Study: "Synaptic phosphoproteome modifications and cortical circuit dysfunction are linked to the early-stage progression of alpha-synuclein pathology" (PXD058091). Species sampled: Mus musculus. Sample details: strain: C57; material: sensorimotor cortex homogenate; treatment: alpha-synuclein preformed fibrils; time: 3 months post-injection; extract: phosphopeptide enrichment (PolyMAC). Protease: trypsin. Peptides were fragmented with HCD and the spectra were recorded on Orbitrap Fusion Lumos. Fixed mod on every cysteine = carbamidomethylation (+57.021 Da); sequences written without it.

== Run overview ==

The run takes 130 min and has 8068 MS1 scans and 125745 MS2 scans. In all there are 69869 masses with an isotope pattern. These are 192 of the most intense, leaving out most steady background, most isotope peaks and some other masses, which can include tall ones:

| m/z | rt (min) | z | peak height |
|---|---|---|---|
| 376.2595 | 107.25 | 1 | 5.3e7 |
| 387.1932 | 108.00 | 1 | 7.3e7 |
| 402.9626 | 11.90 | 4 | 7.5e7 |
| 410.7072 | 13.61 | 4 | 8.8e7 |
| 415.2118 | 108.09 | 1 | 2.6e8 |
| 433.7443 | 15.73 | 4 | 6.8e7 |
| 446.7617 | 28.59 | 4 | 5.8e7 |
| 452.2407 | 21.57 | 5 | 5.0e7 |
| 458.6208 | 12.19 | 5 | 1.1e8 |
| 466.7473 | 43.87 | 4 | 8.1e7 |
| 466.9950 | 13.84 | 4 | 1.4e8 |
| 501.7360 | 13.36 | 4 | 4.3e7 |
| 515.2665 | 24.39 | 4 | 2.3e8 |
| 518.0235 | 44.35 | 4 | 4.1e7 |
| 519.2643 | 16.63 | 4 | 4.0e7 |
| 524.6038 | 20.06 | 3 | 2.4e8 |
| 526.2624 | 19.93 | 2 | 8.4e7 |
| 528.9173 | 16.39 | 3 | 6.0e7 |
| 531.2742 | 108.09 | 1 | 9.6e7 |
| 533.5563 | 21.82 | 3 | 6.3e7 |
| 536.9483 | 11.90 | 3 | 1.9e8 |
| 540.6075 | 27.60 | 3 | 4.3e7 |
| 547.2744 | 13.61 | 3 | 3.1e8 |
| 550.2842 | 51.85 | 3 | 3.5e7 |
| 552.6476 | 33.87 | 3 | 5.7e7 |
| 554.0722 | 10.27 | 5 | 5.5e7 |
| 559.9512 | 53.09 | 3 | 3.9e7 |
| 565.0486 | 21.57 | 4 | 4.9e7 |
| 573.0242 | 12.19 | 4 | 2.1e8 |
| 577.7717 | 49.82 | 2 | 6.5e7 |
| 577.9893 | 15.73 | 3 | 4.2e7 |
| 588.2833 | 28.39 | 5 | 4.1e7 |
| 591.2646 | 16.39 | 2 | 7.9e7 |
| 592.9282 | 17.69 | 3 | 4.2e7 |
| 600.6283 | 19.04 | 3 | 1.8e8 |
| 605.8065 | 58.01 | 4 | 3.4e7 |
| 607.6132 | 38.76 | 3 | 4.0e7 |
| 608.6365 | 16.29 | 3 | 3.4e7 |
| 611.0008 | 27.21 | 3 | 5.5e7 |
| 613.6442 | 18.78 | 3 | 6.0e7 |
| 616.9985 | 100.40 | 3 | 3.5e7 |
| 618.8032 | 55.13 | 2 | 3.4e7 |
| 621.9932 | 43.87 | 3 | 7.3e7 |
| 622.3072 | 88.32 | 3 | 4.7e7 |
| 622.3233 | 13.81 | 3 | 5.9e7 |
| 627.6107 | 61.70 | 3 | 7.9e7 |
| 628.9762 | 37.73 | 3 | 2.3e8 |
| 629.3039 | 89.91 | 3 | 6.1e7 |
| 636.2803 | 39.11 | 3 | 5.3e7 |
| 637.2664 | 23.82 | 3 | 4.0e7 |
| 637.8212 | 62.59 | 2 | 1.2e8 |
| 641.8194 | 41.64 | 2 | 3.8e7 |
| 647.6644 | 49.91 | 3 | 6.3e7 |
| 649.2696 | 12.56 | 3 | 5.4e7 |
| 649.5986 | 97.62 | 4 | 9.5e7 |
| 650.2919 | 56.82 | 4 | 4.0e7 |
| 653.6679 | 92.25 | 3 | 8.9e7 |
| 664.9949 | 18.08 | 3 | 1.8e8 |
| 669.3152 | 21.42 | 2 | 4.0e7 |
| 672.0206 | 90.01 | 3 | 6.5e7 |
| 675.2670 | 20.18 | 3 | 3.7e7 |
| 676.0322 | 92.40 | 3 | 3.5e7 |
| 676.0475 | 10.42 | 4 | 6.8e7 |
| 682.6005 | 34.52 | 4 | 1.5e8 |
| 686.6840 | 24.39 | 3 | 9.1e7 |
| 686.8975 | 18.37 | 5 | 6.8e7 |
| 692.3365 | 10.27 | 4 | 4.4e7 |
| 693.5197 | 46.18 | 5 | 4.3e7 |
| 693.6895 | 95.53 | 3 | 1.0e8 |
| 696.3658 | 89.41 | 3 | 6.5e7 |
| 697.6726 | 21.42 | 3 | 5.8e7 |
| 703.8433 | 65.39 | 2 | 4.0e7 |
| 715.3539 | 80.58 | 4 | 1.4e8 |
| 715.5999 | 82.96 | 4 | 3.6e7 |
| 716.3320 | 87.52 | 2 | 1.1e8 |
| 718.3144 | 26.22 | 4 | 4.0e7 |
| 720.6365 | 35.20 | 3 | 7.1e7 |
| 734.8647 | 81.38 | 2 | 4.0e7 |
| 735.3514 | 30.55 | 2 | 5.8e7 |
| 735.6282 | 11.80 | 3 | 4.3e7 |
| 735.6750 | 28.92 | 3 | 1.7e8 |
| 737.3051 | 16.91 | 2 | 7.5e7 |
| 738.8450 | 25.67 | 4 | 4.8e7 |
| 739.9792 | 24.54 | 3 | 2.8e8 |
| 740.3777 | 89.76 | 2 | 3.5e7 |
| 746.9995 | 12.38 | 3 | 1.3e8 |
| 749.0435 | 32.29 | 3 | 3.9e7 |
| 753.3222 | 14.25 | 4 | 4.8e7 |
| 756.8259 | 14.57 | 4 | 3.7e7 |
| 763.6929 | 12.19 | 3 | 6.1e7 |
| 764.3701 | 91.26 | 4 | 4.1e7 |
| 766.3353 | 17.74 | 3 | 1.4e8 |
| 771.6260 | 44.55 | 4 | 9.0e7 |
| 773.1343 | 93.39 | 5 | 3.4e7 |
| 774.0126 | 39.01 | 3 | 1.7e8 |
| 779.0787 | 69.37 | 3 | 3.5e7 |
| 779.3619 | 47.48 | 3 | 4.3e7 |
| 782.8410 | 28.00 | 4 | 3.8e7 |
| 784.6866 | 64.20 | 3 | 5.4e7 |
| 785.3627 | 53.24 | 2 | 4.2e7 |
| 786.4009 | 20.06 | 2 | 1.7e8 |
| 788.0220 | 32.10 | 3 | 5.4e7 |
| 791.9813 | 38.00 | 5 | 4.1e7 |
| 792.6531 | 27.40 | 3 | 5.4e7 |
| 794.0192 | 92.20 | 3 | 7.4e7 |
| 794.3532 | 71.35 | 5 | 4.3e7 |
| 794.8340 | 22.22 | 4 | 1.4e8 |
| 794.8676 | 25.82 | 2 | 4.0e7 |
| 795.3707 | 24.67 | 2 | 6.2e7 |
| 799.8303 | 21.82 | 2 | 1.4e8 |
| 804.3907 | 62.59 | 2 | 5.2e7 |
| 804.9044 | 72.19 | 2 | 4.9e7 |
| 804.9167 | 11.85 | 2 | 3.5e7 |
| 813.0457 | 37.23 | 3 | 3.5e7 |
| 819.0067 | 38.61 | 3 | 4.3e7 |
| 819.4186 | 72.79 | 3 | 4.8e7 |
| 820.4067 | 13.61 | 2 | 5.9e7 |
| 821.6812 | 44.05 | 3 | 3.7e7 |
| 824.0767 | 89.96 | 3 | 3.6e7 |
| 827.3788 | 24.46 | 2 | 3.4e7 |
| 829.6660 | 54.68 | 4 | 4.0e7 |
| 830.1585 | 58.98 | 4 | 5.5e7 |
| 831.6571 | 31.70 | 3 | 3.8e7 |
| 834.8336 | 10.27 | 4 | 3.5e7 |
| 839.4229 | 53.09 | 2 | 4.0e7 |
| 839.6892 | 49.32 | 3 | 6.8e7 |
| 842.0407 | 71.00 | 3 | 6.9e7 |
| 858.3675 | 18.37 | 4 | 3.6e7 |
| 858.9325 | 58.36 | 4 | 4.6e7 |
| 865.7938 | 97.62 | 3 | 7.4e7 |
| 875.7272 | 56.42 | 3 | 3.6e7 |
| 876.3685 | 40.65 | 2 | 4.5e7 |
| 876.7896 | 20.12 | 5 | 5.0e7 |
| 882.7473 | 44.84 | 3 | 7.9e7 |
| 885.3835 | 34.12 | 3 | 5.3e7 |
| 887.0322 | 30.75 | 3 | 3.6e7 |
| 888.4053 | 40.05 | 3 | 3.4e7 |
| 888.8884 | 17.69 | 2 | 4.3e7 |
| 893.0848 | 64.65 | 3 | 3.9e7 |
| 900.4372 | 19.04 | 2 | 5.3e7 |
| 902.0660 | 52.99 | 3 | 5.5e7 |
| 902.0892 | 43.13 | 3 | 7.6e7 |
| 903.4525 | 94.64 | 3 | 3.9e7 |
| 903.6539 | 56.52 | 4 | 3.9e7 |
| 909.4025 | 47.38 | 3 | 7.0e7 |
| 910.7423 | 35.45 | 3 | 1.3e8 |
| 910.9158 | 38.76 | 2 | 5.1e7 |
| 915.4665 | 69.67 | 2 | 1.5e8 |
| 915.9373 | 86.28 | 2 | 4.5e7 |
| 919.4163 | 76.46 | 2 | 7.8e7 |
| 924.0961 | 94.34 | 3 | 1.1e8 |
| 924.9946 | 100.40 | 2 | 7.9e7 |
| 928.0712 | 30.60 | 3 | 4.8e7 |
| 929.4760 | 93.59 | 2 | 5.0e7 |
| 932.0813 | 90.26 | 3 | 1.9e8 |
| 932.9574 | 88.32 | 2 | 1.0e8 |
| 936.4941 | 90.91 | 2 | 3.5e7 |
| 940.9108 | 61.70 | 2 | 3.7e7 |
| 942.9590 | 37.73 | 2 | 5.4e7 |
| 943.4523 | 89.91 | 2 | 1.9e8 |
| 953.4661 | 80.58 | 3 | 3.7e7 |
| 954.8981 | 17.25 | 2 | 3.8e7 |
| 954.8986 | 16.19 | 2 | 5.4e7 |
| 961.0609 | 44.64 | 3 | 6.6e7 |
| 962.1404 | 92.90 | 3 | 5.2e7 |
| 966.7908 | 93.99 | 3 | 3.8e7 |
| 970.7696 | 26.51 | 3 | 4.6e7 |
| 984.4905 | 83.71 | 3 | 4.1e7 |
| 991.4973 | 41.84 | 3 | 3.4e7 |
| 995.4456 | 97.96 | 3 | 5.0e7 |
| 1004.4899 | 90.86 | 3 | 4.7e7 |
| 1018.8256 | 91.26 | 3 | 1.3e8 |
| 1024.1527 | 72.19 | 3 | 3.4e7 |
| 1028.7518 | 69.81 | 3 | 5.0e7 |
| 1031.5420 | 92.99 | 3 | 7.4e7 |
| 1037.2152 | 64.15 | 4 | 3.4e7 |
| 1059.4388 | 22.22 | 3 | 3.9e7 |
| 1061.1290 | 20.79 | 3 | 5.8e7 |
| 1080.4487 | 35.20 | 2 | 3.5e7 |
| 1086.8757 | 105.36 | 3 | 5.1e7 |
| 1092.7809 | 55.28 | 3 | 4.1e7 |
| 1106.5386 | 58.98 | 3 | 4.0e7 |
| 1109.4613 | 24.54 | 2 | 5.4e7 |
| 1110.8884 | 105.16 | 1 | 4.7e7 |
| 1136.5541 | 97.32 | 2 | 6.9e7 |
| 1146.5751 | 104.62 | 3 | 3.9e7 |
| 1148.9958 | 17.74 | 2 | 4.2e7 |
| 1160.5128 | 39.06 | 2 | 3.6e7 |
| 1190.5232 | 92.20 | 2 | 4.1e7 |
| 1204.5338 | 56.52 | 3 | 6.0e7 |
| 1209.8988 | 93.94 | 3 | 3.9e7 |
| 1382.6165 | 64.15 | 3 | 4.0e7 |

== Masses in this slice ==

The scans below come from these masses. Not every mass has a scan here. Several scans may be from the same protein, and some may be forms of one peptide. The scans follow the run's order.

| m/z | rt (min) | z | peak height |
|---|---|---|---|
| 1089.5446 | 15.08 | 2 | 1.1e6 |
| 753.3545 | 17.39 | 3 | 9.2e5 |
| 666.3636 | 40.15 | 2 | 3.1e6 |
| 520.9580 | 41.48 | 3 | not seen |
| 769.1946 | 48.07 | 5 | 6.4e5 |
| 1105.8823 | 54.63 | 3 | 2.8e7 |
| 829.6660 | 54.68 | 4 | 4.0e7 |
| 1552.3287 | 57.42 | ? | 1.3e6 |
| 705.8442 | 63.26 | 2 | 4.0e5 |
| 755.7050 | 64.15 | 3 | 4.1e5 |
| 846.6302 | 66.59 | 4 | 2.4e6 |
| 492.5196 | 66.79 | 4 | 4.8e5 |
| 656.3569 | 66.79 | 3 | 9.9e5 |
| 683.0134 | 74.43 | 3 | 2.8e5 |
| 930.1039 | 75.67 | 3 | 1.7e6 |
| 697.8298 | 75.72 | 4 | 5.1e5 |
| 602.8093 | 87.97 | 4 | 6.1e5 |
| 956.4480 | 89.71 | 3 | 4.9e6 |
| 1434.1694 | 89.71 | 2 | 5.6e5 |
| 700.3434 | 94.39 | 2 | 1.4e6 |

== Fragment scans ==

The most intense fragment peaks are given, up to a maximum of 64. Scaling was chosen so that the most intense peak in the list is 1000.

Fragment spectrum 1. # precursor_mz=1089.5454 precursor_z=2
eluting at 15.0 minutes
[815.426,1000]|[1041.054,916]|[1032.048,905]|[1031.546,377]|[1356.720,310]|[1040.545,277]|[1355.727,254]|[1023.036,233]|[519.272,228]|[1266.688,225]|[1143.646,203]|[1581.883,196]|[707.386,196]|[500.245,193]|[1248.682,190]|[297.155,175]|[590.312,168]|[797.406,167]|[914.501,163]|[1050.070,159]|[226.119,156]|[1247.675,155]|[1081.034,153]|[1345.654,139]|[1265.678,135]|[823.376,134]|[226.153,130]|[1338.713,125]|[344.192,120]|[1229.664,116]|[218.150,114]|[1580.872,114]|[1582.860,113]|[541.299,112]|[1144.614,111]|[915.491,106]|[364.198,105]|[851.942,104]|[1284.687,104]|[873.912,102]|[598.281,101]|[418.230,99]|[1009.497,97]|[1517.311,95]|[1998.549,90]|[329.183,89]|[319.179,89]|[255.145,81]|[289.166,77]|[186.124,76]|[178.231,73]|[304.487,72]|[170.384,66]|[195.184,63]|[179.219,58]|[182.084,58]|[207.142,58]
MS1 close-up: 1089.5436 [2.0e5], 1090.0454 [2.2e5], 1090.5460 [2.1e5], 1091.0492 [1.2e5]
Interpreted peaks: 218.150 is y2 | 418.230 is y4 | 519.272 is y5 | 590.312 is y6 | 815.426 is y8 | 914.501 is y9 | 1143.646 is y11 | 1355.727 is y13 | 1580.872 is y15 | 186.124 is b2 | 344.192 is b4 | 823.376 is b8 | 329.183 is y3-H2O | 797.406 is y8-H2O | 1338.713 is y13-NH3 | 255.145 is b3-H2O | 500.245 is b6-H3PO4 | 1265.678 is b13-H3PO4 | 1345.654 is b13-H2O | 1040.545 is prec-H3PO4^2 | 1081.034 is prec-NH3^2 | 297.155 is int. PQA | 541.299 is int. PDTKV | 598.281 is int. PQATAE | 1356.720 is y13 M+1 | 1581.883 is y15 M+1
Peptide matches: {"GKSASS[Phospho]PKPDTKVPQATAEAK": "75%", "GKSAS[Phospho]SPKPDTKVPQATAEAK": "20%"}

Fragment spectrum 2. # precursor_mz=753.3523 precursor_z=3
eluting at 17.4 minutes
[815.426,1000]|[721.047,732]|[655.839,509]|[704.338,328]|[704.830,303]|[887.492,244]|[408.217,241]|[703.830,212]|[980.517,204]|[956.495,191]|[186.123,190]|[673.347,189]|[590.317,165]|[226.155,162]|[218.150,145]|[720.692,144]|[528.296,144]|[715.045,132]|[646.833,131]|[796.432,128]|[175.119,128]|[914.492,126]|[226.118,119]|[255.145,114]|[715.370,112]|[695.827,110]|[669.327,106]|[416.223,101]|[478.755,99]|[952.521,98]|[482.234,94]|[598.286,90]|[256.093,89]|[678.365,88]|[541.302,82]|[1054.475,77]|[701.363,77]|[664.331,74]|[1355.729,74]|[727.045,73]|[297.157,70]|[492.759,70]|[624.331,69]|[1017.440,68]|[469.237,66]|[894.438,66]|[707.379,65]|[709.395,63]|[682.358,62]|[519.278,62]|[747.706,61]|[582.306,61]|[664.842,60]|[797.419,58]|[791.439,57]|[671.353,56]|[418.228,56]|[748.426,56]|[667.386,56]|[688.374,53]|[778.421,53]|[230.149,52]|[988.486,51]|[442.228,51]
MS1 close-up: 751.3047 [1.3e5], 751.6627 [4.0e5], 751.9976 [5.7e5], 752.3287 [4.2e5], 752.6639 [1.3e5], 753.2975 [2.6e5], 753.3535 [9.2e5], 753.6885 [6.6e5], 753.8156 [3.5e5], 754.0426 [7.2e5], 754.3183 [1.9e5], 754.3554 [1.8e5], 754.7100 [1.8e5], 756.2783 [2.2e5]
Interpreted peaks: 218.150 is y2 | 418.228 is y4 | 519.278 is y5 | 590.317 is y6 | 815.426 is y8 | 408.217 is y8^2 | 914.492 is y9 | 1355.729 is y13 | 678.365 is y13^2 | 186.123 is b2 | 797.419 is y8-H2O | 255.145 is b3-H3PO4 | 1017.440 is b10-H3PO4 | 720.692 is prec-H3PO4^3 | 297.157 is int. PQA | 442.228 is int. KPDT | 469.237 is int. PQATA | 541.302 is int. PDTKV | 598.286 is int. PQATAE
Peptide matches: {"GKS[Phospho]ASS[Phospho]PKPDTKVPQATAEAK": "45%", "GKSAS[Phospho]S[Phospho]PKPDTKVPQATAEAK": "40%", "GKS[Phospho]AS[Phospho]SPKPDTKVPQATAEAK": "15%"}

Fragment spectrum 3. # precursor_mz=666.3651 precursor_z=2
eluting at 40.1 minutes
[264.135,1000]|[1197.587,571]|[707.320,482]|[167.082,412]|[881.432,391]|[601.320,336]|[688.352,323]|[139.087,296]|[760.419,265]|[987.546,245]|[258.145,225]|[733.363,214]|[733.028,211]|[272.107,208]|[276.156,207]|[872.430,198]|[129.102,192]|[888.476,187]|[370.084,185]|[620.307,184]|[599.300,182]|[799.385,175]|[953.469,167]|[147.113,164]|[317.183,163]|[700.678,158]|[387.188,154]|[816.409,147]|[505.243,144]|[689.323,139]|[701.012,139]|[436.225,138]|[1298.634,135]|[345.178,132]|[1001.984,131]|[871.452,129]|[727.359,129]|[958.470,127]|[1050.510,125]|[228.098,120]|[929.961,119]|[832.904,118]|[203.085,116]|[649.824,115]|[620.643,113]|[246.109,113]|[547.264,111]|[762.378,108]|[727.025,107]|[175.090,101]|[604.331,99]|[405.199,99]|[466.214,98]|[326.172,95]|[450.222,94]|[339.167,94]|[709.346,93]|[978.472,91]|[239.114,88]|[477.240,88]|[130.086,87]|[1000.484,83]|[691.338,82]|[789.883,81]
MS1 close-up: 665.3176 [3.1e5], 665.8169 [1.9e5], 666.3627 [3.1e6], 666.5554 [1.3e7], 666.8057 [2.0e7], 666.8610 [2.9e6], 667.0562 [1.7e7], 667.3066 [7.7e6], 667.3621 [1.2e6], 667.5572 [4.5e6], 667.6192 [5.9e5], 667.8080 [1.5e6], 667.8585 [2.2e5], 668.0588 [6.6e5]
Interpreted peaks: 147.113 is y1 | 276.156 is y2 | 604.331 is y6 | 760.419 is y8 | 888.476 is y9 | 987.546 is y10 | 246.109 is b3 | 345.178 is b4 | 129.102 is y1-H2O | 130.086 is y1-NH3 | 258.145 is y2-H2O | 871.452 is y9-NH3 | 228.098 is b3-H2O | 317.183 is a4
Peptide matches: {"TSGVVQGVASVAEK": "99%"}

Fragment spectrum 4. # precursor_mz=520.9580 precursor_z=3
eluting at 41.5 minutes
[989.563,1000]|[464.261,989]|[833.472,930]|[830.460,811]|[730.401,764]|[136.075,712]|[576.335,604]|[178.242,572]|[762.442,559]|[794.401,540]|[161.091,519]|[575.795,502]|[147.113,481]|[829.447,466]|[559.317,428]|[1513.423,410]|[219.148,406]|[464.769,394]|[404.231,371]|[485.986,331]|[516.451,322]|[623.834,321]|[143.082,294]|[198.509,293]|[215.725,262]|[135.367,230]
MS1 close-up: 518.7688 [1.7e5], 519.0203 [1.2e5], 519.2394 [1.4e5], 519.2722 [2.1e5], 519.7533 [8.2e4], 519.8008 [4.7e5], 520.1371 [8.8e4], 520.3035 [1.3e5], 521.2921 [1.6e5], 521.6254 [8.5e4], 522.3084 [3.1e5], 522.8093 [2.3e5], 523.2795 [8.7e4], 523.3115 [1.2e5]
Relative to scan 3, the neutral mass is about 229.14 Da heavier. Shared peaks include that scan's y1. Shifted by that mass: that scan's y6 to 833.472 (y8 here), y8 to 989.563 (y10 here).
Interpreted peaks: 147.113 is y1 | 576.335 is y5 | 762.442 is y7 | 833.472 is y8 | 989.563 is y10 | 559.317 is y11^2 | 161.091 is a2
Peptide matches: {"TSGVVQGVASVAEKTK": "90%"}

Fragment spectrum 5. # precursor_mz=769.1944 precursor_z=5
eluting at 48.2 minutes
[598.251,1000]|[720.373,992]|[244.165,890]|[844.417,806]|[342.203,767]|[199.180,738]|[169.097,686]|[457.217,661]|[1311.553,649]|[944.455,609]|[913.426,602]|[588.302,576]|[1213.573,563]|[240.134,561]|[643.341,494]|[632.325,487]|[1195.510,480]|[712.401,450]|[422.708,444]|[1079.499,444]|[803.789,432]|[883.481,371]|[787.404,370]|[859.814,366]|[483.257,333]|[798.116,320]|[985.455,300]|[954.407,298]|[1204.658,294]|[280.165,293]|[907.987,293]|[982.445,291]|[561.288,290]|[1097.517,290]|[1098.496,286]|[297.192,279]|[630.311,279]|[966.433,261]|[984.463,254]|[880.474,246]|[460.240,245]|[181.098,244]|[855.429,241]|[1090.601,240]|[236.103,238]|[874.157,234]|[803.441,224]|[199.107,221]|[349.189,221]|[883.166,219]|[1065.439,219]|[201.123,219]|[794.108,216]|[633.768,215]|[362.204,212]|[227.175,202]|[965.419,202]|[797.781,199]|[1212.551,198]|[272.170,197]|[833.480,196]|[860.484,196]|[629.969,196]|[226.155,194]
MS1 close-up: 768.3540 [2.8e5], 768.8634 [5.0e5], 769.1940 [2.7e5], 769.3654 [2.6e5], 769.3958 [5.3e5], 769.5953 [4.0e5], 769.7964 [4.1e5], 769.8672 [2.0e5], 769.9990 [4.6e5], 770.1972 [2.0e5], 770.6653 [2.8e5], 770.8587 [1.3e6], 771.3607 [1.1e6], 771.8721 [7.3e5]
Interpreted peaks: 244.165 is y2 | 460.240 is y4 | 561.288 is y5 | 632.325 is y6 | 844.417 is y8 | 422.708 is y8^2 | 1195.510 is y11 | 598.251 is y11^2 | 633.768 is y12^2 | 712.401 is b7 | 907.987 is b17^2 | 1204.658 is b23^2 | 803.441 is b23^3 | 883.166 is b26^3 | 226.155 is y2-H2O | 913.426 is y9-H3PO4 | 457.217 is y9-H3PO4^2 | 1097.517 is y11-H3PO4 | 240.134 is int. PAA | 297.192 is int. PAK | 342.203 is int. LLN[Deamidated] | 483.257 is int. PAKAD
Peptide matches: {"KTPAKADPVLLN[Deamidated]NHSNLKPAPTVPAAPSS[Phospho]PDATSEPK": "40%", "KTPAKADPVLLNN[Deamidated]HSNLKPAPTVPAAPSS[Phospho]PDATSEPK": "30%", "KTPAKADPVLLNNHSN[Deamidated]LKPAPTVPAAPSS[Phospho]PDATSEPK": "15%"}

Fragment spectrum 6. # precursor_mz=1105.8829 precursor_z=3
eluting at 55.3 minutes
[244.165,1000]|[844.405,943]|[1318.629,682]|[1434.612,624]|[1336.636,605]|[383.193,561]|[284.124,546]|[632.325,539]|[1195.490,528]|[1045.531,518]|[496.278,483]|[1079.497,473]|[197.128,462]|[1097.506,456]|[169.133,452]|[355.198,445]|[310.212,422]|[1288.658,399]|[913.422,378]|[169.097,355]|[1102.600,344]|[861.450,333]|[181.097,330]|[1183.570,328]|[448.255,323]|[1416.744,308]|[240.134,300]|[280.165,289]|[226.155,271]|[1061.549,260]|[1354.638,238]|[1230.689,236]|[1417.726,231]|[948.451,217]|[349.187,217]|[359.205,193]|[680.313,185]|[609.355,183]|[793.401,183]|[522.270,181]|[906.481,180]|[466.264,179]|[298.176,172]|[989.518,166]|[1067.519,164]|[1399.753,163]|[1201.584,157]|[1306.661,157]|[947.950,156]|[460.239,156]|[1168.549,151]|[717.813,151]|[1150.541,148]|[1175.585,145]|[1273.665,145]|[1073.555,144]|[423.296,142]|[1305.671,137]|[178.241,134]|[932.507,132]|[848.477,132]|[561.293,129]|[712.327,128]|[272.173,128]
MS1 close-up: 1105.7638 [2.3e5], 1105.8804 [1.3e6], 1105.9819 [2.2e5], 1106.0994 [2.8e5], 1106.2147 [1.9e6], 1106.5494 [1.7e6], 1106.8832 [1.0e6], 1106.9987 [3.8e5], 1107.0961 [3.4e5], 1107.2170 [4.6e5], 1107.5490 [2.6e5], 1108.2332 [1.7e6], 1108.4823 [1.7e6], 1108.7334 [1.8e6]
Interpreted peaks: 244.165 is y2 | 460.239 is y4 | 561.293 is y5 | 632.325 is y6 | 844.405 is y8 | 1195.490 is y11 | 1434.612 is y14 | 717.813 is y14^2 | 284.124 is b3 | 383.193 is b4 | 496.278 is b5 | 609.355 is b6 | 1061.549 is b10 | 1175.585 is b11 | 1288.658 is b12 | 1416.744 is b13 | 226.155 is y2-H2O | 355.198 is y3-H2O | 913.422 is y9-H3PO4 | 1097.506 is y11-H3PO4 | 1168.549 is y12-H3PO4 | 1336.636 is y14-H3PO4 | 522.270 is b10-H2O^2 | 932.507 is b18-H2O^2 | 169.097 is int. PA | 169.133 is int. PV-CO | 197.128 is int. PV | 240.134 is int. PAA | 280.165 is int. PTV-H2O | 298.176 is int. PTV | 310.212 is int. PVL | 423.296 is int. PVLL | 466.264 is int. PAPTV
Peptide matches: {"ADPVLLNNHSNLKPAPTVPAAPSS[Phospho]PDATSEPK": "90%", "ADPVLLNNHSNLKPAPTVPAAPS[Phospho]SPDATSEPK": "10%"}

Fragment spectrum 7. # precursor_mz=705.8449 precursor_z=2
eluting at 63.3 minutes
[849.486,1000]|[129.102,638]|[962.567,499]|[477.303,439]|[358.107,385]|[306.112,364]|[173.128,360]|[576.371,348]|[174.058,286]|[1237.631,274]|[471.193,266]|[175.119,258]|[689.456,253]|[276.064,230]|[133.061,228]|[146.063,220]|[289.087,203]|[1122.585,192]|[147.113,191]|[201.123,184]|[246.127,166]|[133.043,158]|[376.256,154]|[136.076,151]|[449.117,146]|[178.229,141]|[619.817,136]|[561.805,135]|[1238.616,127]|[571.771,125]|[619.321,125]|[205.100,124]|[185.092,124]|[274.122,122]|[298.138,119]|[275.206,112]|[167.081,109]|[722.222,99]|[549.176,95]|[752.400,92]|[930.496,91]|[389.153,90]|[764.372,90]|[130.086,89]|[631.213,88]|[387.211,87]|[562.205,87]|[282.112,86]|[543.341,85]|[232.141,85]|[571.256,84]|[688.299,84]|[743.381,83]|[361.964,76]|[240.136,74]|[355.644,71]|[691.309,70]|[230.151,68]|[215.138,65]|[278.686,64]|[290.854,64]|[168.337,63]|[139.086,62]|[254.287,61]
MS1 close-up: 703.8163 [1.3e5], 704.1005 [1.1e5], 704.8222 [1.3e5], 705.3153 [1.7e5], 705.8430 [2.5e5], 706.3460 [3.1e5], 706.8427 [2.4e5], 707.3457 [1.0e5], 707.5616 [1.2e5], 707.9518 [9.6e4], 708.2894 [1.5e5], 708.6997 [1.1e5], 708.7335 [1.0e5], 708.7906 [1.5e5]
Interpreted peaks: 147.113 is y1 | 275.206 is y2 | 376.256 is y3 | 477.303 is y4 | 576.371 is y5 | 689.456 is y6 | 849.486 is y7 | 962.567 is y8 | 561.805 is y9^2 | 1237.631 is y10 | 619.321 is y10^2 | 174.058 is b1 | 289.087 is b2 | 449.117 is b3 | 562.205 is b4 | 722.222 is b5 | 129.102 is y1-H2O | 130.086 is y1-NH3 | 146.063 is a1 | 173.128 is int. VT-CO | 201.123 is int. VT | 230.151 is int. TK | 246.127 is int. CL-CO | 274.122 is int. CL | 276.064 is int. DC | 549.176 is int. DCLC | 133.043 is C(cam) immonium | 619.817 is y10^2 M+1
Peptide matches: {"[Acetyl]-MDCLCIVTTKK": "99%"}

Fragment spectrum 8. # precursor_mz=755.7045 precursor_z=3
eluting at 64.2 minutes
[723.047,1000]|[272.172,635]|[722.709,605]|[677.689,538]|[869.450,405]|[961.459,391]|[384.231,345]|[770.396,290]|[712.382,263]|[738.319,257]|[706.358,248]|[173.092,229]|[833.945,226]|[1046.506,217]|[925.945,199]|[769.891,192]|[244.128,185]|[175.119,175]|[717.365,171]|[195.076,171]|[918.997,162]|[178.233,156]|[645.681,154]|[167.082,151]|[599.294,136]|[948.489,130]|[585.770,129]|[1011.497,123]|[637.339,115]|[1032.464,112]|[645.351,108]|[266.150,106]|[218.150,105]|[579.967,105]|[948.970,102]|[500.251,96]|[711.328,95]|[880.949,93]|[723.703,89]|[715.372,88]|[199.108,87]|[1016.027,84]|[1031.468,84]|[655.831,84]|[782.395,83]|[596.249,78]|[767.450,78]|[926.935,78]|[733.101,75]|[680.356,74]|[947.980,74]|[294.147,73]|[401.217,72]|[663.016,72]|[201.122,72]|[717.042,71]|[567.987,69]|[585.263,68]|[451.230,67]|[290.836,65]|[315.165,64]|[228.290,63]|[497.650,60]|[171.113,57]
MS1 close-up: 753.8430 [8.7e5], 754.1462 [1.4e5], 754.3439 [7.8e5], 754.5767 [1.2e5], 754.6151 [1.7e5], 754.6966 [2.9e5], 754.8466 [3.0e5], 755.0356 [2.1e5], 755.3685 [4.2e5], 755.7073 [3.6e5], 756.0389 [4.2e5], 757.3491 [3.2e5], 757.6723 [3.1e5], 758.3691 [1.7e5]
Interpreted peaks: 175.119 is y1 | 272.172 is y2 | 401.217 is y3 | 767.450 is y6 | 384.231 is y6^2 | 599.294 is y10^2 | 655.831 is y11^2 | 712.382 is y12^2 | 769.891 is y13^2 | 833.945 is y14^2 | 869.450 is y15^2 | 918.997 is y16^2 | 645.351 is y17^3 | 637.339 is y5-NH3 | 500.251 is b5-H3PO4 | 947.980 is b17-H3PO4^2 | 722.709 is prec-H3PO4^3 | 315.165 is int. AKD | 645.681 is y17^3 M+1 | 723.047 is prec-H3PO4^3 M+1 | 770.396 is y13^2 M+1 | 948.489 is b17-H3PO4^2 M+1
Peptide matches: {"YS[Phospho]PVAKDLLGEEDIPREPR picked at isotope +1": "99%"}

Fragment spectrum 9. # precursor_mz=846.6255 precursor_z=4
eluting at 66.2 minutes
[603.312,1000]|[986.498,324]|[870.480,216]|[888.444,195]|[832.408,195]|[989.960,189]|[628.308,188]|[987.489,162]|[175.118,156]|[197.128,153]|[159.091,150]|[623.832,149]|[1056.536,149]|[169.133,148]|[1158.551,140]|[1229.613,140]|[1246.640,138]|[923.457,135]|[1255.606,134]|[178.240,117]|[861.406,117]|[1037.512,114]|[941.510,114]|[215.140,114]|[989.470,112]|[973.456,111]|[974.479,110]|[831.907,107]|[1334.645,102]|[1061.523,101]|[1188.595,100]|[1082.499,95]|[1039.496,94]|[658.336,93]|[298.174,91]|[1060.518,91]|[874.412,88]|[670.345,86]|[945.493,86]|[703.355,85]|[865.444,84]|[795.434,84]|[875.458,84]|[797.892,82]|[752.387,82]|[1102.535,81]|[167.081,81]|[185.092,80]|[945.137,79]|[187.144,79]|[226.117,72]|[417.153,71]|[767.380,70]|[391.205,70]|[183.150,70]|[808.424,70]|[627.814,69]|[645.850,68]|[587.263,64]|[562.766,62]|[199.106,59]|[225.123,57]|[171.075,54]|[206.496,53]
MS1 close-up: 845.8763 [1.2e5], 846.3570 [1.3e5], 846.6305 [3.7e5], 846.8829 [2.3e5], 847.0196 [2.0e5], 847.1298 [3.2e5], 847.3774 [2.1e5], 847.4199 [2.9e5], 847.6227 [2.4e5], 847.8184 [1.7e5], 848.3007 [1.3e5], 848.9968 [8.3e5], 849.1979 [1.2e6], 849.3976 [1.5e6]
Interpreted peaks: 175.118 is y1 | 225.123 is y3^2 | 603.312 is y5 | 945.493 is y8 | 1060.518 is y9 | 767.380 is y13^2 | 989.470 is y16^2 | 1082.499 is y18^2 | 215.140 is b2 | 197.128 is b2-H2O | 298.174 is b3-H2O | 187.144 is a2 | 159.091 is W immonium | 1061.523 is y9 M+1
Peptide matches: {"LTTSES[Phospho]QIS[Phospho]ISVEEWEDTKDVKDPGHHR": "20%", "LTTS[Phospho]ESQIS[Phospho]ISVEEWEDTKDVKDPGHHR": "10%", "LTT[Phospho]SESQIS[Phospho]ISVEEWEDTKDVKDPGHHR": "10%", "LTT[Phospho]SES[Phospho]QISISVEEWEDTKDVKDPGHHR": "10%"}

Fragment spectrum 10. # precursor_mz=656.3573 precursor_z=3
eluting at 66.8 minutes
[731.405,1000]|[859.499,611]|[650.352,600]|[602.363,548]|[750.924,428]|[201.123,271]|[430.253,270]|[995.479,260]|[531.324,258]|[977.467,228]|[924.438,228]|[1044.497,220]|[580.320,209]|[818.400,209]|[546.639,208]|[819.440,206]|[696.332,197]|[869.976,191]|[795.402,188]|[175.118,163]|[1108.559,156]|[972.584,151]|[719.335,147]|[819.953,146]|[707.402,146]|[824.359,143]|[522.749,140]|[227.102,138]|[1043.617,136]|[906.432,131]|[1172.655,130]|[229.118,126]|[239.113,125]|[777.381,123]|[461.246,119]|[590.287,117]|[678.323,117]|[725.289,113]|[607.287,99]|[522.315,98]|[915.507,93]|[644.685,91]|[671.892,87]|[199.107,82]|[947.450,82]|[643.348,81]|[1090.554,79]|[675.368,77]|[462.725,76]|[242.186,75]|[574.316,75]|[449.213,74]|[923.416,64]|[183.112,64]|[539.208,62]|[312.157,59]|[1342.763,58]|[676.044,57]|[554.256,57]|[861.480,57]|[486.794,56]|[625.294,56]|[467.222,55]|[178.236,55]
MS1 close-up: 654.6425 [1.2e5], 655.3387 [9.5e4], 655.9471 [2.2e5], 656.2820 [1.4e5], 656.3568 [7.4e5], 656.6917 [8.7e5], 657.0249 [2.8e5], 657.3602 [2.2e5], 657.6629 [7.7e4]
Interpreted peaks: 175.118 is y1 | 531.324 is y5 | 602.363 is y6 | 731.405 is y7 | 859.499 is y8 | 430.253 is y8^2 | 972.584 is y9 | 486.794 is y9^2 | 1043.617 is y10 | 522.315 is y10^2 | 1172.655 is y11 | 1342.763 is y13 | 671.892 is y13^2 | 707.402 is y14^2 | 750.924 is y15^2 | 546.639 is y16^3 | 869.976 is y17^2 | 580.320 is y17^3 | 229.118 is b2 | 467.222 is b4 | 554.256 is b5 | 625.294 is b6 | 696.332 is b7 | 795.402 is b8 | 924.438 is b9 | 462.725 is b9^2 | 995.479 is b10 | 1108.559 is b11 | 312.157 is b3-H2O | 449.213 is b4-H2O | 607.287 is b6-H2O | 678.323 is b7-H2O | 777.381 is b8-H2O | 906.432 is b9-H2O | 977.467 is b10-H2O | 1090.554 is b11-H2O | 201.123 is a2 | 650.352 is prec-H2O^3 | 239.113 is int. TH | 242.186 is int. LK
Peptide matches: {"EVTHSAAVEALKEAGSIVR": "99%"}

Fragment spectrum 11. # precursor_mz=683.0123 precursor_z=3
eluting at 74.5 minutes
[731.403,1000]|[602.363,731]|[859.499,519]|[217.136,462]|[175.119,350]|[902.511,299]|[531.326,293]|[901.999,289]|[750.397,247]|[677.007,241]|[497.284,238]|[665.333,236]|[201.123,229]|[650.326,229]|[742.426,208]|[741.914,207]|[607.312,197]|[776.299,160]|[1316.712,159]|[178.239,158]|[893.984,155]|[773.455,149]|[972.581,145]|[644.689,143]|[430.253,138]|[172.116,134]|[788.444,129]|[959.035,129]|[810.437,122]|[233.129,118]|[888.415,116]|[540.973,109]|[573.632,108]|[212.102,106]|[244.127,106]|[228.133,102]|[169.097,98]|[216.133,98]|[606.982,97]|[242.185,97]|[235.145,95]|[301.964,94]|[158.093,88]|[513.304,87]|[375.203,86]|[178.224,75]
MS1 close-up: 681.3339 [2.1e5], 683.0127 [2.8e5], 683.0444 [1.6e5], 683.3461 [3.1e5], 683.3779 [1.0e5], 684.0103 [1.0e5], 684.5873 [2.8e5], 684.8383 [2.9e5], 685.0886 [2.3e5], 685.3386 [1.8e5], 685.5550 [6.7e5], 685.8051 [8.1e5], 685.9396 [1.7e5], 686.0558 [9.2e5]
Relative to scan 10, this peptide measures about 79.96 Da heavier. Recurring here: scan 10's y1, y5, y6, y7, y8, y8^2 and y9. Shifted by that mass: that scan's b7 to 776.299.
Interpreted peaks: 175.119 is y1 | 531.326 is y5 | 602.363 is y6 | 731.403 is y7 | 859.499 is y8 | 430.253 is y8^2 | 972.581 is y9 | 776.299 is b7 | 158.093 is y1-NH3 | 513.304 is y10-H2O^2 | 741.914 is y15-H3PO4^2 | 201.123 is a2 | 677.007 is prec-H2O^3 | 242.185 is int. LK
Peptide matches: {"EVTHS[Phospho]AAVEALKEAGSIVR": "98%"}

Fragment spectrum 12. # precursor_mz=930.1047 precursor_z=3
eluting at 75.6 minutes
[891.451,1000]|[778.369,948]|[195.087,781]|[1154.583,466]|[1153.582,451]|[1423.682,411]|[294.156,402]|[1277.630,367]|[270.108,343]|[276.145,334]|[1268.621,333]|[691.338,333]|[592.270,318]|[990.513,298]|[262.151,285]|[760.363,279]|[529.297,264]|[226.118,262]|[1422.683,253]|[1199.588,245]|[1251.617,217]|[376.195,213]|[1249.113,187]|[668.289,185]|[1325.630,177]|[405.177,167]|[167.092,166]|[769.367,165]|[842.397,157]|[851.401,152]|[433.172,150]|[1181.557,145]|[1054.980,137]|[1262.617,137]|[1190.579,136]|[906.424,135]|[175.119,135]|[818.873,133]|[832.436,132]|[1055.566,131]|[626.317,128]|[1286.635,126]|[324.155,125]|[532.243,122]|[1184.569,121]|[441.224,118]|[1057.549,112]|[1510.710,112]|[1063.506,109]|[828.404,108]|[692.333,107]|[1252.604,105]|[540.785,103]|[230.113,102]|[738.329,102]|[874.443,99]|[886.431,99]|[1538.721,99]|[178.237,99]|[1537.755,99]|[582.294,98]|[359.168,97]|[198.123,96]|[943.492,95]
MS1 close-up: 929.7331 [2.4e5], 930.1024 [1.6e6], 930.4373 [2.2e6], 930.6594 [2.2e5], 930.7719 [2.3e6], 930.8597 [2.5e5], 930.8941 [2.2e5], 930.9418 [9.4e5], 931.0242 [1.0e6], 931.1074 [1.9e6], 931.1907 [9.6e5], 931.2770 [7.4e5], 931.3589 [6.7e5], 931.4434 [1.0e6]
Interpreted peaks: 175.119 is y1 | 262.151 is y2 | 376.195 is y3 | 592.270 is y5 | 691.338 is y6 | 778.369 is y7 | 891.451 is y8 | 990.513 is y9 | 1153.582 is y10 | 1268.621 is y11 | 1325.630 is y12 | 1422.683 is y13 | 195.087 is b2 | 294.156 is b3 | 441.224 is b4 | 359.168 is y3-NH3 | 760.363 is y7-H2O | 276.145 is b3-H2O | 540.785 is b10-H3PO4^2 | 769.367 is b15-H3PO4^2 | 167.092 is a2 | 270.108 is int. PGD | 433.172 is int. PGDY | 532.243 is int. PGDYV | 1154.583 is y10 M+1 | 1423.682 is y13 M+1
Peptide matches: {"HGVFLVRDSS[Phospho]TSPGDYVLSVSENSR": "40%", "HGVFLVRDS[Phospho]STSPGDYVLSVSENSR": "40%", "HGVFLVRDSSTS[Phospho]PGDYVLSVSENSR": "15%"}

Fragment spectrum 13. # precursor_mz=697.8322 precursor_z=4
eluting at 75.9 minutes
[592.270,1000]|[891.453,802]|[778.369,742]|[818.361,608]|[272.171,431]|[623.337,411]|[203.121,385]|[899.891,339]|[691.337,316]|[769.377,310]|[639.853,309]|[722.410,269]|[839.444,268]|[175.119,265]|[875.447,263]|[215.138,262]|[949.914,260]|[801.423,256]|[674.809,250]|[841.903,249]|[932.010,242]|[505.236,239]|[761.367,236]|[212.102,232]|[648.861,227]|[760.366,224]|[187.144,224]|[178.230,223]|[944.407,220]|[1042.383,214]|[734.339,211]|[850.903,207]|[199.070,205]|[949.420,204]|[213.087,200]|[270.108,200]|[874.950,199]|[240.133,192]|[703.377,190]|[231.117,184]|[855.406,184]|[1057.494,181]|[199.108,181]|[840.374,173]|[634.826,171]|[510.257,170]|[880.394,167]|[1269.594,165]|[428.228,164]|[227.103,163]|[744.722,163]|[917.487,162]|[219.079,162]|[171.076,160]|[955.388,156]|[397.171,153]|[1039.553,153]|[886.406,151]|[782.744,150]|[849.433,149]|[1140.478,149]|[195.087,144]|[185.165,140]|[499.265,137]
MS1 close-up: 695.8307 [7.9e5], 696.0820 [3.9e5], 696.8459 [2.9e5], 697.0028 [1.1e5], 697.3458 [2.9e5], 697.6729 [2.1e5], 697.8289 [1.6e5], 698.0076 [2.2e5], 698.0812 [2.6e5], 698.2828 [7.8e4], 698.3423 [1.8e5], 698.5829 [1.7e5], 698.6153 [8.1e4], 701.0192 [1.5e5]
Interpreted peaks: 175.119 is y1 | 505.236 is y4 | 592.270 is y5 | 691.337 is y6 | 778.369 is y7 | 891.453 is y8 | 195.087 is b2 | 818.361 is b15^2 | 899.891 is b16^2 | 949.420 is b17^2 | 634.826 is b12-H3PO4^2 | 674.809 is b12-H2O^2 | 769.377 is b15-H3PO4^2 | 850.903 is b16-H3PO4^2 | 270.108 is int. PGD | 949.914 is b17^2 M+1
Peptide matches: {"HGVFLVRDSSTS[Phospho]PGDYVLSVSENSR": "45%", "HGVFLVRDS[Phospho]STSPGDYVLSVSENSR": "20%", "HGVFLVRDSS[Phospho]TSPGDYVLSVSENSR": "15%", "HGVFLVRDSST[Phospho]SPGDYVLSVSENSR": "10%"}

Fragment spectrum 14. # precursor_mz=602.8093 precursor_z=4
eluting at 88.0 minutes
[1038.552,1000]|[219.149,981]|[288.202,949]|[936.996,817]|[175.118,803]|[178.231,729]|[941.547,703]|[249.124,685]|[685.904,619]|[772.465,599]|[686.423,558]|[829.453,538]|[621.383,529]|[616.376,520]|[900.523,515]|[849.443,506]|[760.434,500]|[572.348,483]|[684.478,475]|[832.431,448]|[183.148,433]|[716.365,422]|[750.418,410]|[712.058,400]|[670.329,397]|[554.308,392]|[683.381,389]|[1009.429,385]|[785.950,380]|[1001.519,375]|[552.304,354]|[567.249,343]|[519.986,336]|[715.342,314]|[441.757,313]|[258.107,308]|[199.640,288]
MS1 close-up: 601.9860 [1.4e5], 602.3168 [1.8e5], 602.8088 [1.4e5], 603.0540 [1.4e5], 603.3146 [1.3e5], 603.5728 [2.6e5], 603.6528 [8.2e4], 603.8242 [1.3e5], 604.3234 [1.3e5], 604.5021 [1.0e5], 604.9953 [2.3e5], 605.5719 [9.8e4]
Interpreted peaks: 175.118 is y1 | 616.376 is y5 | 621.383 is y11^2 | 685.904 is y12^2 | 750.418 is y13^2 | 785.950 is y14^2 | 829.453 is y15^2 | 936.996 is y18^2 | 1001.519 is y19^2 | 219.149 is a2
Peptide matches: {"VFCESGASAEEVADKVLDVVKR": "90%"}

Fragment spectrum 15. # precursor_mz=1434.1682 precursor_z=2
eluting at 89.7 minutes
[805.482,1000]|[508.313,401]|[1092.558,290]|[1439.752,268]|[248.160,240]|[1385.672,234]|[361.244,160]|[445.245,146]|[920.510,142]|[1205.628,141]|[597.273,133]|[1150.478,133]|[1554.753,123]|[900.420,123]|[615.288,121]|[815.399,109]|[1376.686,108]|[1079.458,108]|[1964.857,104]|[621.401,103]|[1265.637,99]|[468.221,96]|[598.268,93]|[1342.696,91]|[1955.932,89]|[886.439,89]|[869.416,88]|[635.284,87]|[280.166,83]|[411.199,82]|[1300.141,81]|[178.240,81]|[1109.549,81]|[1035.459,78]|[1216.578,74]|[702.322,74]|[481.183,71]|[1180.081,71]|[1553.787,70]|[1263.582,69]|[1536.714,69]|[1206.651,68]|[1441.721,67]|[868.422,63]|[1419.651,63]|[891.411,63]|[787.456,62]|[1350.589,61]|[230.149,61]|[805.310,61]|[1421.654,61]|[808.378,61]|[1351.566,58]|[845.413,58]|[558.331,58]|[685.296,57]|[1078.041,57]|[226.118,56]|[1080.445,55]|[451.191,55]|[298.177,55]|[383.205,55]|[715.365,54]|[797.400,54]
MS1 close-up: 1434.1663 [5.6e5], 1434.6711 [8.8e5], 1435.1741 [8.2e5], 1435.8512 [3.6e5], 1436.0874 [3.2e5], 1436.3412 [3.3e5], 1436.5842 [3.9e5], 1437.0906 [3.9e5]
Interpreted peaks: 248.160 is y2 | 361.244 is y3 | 508.313 is y4 | 621.401 is y5 | 805.482 is y7 | 920.510 is y8 | 1092.558 is y10 | 1205.628 is y11 | 1342.696 is y12 | 1439.752 is y13 | 1553.787 is y14 | 1078.041 is y21^2 | 1180.081 is y23^2 | 1080.445 is b22^2 | 230.149 is y2-H2O | 411.199 is b5-H3PO4 | 468.221 is b6-H3PO4 | 615.288 is b7-H3PO4 | 702.322 is b8-H3PO4 | 815.399 is b9-H3PO4 | 886.439 is b10-H3PO4 | 1964.857 is b21-H3PO4 | 280.166 is int. PSI-H2O | 298.177 is int. PSI | 445.245 is int. PSIF | 558.331 is int. PSIFI
Peptide matches: {"GNS[Phospho]GLGFSIAGGTDNPHIGDDPSIFITK": "98%"}

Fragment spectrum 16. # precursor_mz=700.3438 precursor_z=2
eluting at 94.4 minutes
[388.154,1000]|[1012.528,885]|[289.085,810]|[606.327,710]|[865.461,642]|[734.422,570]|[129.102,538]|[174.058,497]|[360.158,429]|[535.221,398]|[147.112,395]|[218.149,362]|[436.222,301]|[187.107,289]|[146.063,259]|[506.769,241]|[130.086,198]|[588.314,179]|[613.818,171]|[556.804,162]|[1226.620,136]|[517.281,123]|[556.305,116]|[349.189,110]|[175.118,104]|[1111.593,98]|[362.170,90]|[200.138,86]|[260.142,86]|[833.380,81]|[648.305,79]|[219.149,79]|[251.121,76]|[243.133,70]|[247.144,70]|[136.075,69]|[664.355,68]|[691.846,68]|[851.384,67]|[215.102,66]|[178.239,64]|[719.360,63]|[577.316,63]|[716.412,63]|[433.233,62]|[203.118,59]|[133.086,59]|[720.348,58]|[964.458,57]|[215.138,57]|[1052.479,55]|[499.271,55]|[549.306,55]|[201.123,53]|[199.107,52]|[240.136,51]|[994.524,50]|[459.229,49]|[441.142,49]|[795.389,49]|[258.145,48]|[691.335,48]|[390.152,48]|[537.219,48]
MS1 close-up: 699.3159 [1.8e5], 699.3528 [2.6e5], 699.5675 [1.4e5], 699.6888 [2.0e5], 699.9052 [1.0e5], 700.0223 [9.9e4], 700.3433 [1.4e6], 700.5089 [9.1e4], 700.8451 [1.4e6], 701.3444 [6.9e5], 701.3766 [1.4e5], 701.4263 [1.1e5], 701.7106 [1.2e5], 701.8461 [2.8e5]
Interpreted peaks: 147.112 is y1 | 218.149 is y2 | 349.189 is y3 | 436.222 is y4 | 549.306 is y5 | 606.327 is y6 | 734.422 is y7 | 865.461 is y8 | 433.233 is y8^2 | 1012.528 is y9 | 506.769 is y9^2 | 1111.593 is y10 | 556.305 is y10^2 | 1226.620 is y11 | 613.818 is y11^2 | 174.058 is b1 | 289.085 is b2 | 388.154 is b3 | 535.221 is b4 | 851.384 is b7 | 964.458 is b8 | 129.102 is y1-H2O | 130.086 is y1-NH3 | 200.138 is y2-H2O | 201.123 is y2-NH3 | 588.314 is y6-H2O | 716.412 is y7-H2O | 994.524 is y9-H2O | 146.063 is a1 | 360.158 is a3 | 691.335 is prec-H2O^2 | 187.107 is int. DV-CO | 215.102 is int. DV | 219.149 is int. VF-CO | 240.136 is int. GLS-H2O | 247.144 is int. VF | 258.145 is int. GLS | 260.142 is int. MK | 362.170 is int. DVF
Peptide matches: {"[Acetyl]-MDVFMKGLSMAK": "99%"}

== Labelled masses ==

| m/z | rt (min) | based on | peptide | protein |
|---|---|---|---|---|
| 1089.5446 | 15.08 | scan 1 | GKSASS[Phospho]PKPDTKVPQATAEAK (site uncertain) | Cend1 |
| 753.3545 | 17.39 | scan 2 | GKS[Phospho]ASS[Phospho]PKPDTKVPQATAEAK (site uncertain) | Cend1 |
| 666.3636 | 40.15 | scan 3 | TSGVVQGVASVAEK | Sncb |
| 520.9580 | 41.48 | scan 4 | TSGVVQGVASVAEKTK | Sncb |
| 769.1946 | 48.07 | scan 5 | KTPAKADPVLLN[Deamidated]NHSNLKPAPTVPAAPSS[Phospho]PDATSEPK (uncertain) | Cend1 |
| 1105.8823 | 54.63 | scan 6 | ADPVLLNNHSNLKPAPTVPAAPSS[Phospho]PDATSEPK (site uncertain) | Cend1 |
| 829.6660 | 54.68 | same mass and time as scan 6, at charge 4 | ADPVLLNNHSNLKPAPTVPAAPSS[Phospho]PDATSEPK (site uncertain) | Cend1 |
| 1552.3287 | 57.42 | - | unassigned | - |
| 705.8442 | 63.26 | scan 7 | [Acetyl]-MDCLCIVTTKK | Dlg4 |
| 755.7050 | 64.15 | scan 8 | YS[Phospho]PVAKDLLGEEDIPREPR picked at isotope +1 | Dlg4 |
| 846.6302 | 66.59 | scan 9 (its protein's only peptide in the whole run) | LTTSES[Phospho]QIS[Phospho]ISVEEWEDTKDVKDPGHHR (only a guess) | Kcnt2, if the peptide is right (rests on one peptide) |
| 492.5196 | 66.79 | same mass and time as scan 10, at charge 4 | EVTHSAAVEALKEAGSIVR | Dlg4 |
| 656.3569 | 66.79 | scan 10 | EVTHSAAVEALKEAGSIVR | Dlg4 |
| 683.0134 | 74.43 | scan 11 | EVTHS[Phospho]AAVEALKEAGSIVR | Dlg4 |
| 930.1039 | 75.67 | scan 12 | HGVFLVRDSS[Phospho]TSPGDYVLSVSENSR (site uncertain) | Crk |
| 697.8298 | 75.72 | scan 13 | HGVFLVRDSSTS[Phospho]PGDYVLSVSENSR (site uncertain) | Crk |
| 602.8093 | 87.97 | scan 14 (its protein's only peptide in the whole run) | VFCESGASAEEVADKVLDVVKR | Thnsl1 (rests on one peptide) |
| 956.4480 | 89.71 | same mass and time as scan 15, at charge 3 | GNS[Phospho]GLGFSIAGGTDNPHIGDDPSIFITK | Dlg4 |
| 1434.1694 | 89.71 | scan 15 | GNS[Phospho]GLGFSIAGGTDNPHIGDDPSIFITK | Dlg4 |
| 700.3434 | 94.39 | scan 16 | [Acetyl]-MDVFMKGLSMAK | Sncb |

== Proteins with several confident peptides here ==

- Scans 1, 2, 5 and 6: 3 peptides of Cell cycle exit and neuronal differentiation protein 1 (Cend1, Q9JKC6). These scans cover residues 5-25 and 62-98 of its 149 residues.
- Scans 3, 4 and 16: 3 peptides of Beta-synuclein (Sncb, Q91ZZ3). These scans cover residues 1-12 and 44-59 of its 133 residues.
- Scans 7, 8, 10, 11 and 15: 4 peptides of Disks large homolog 4 (Dlg4, Q62108). These scans cover residues 1-11, 71-98, 127-145 and 294-312 of its 724 residues.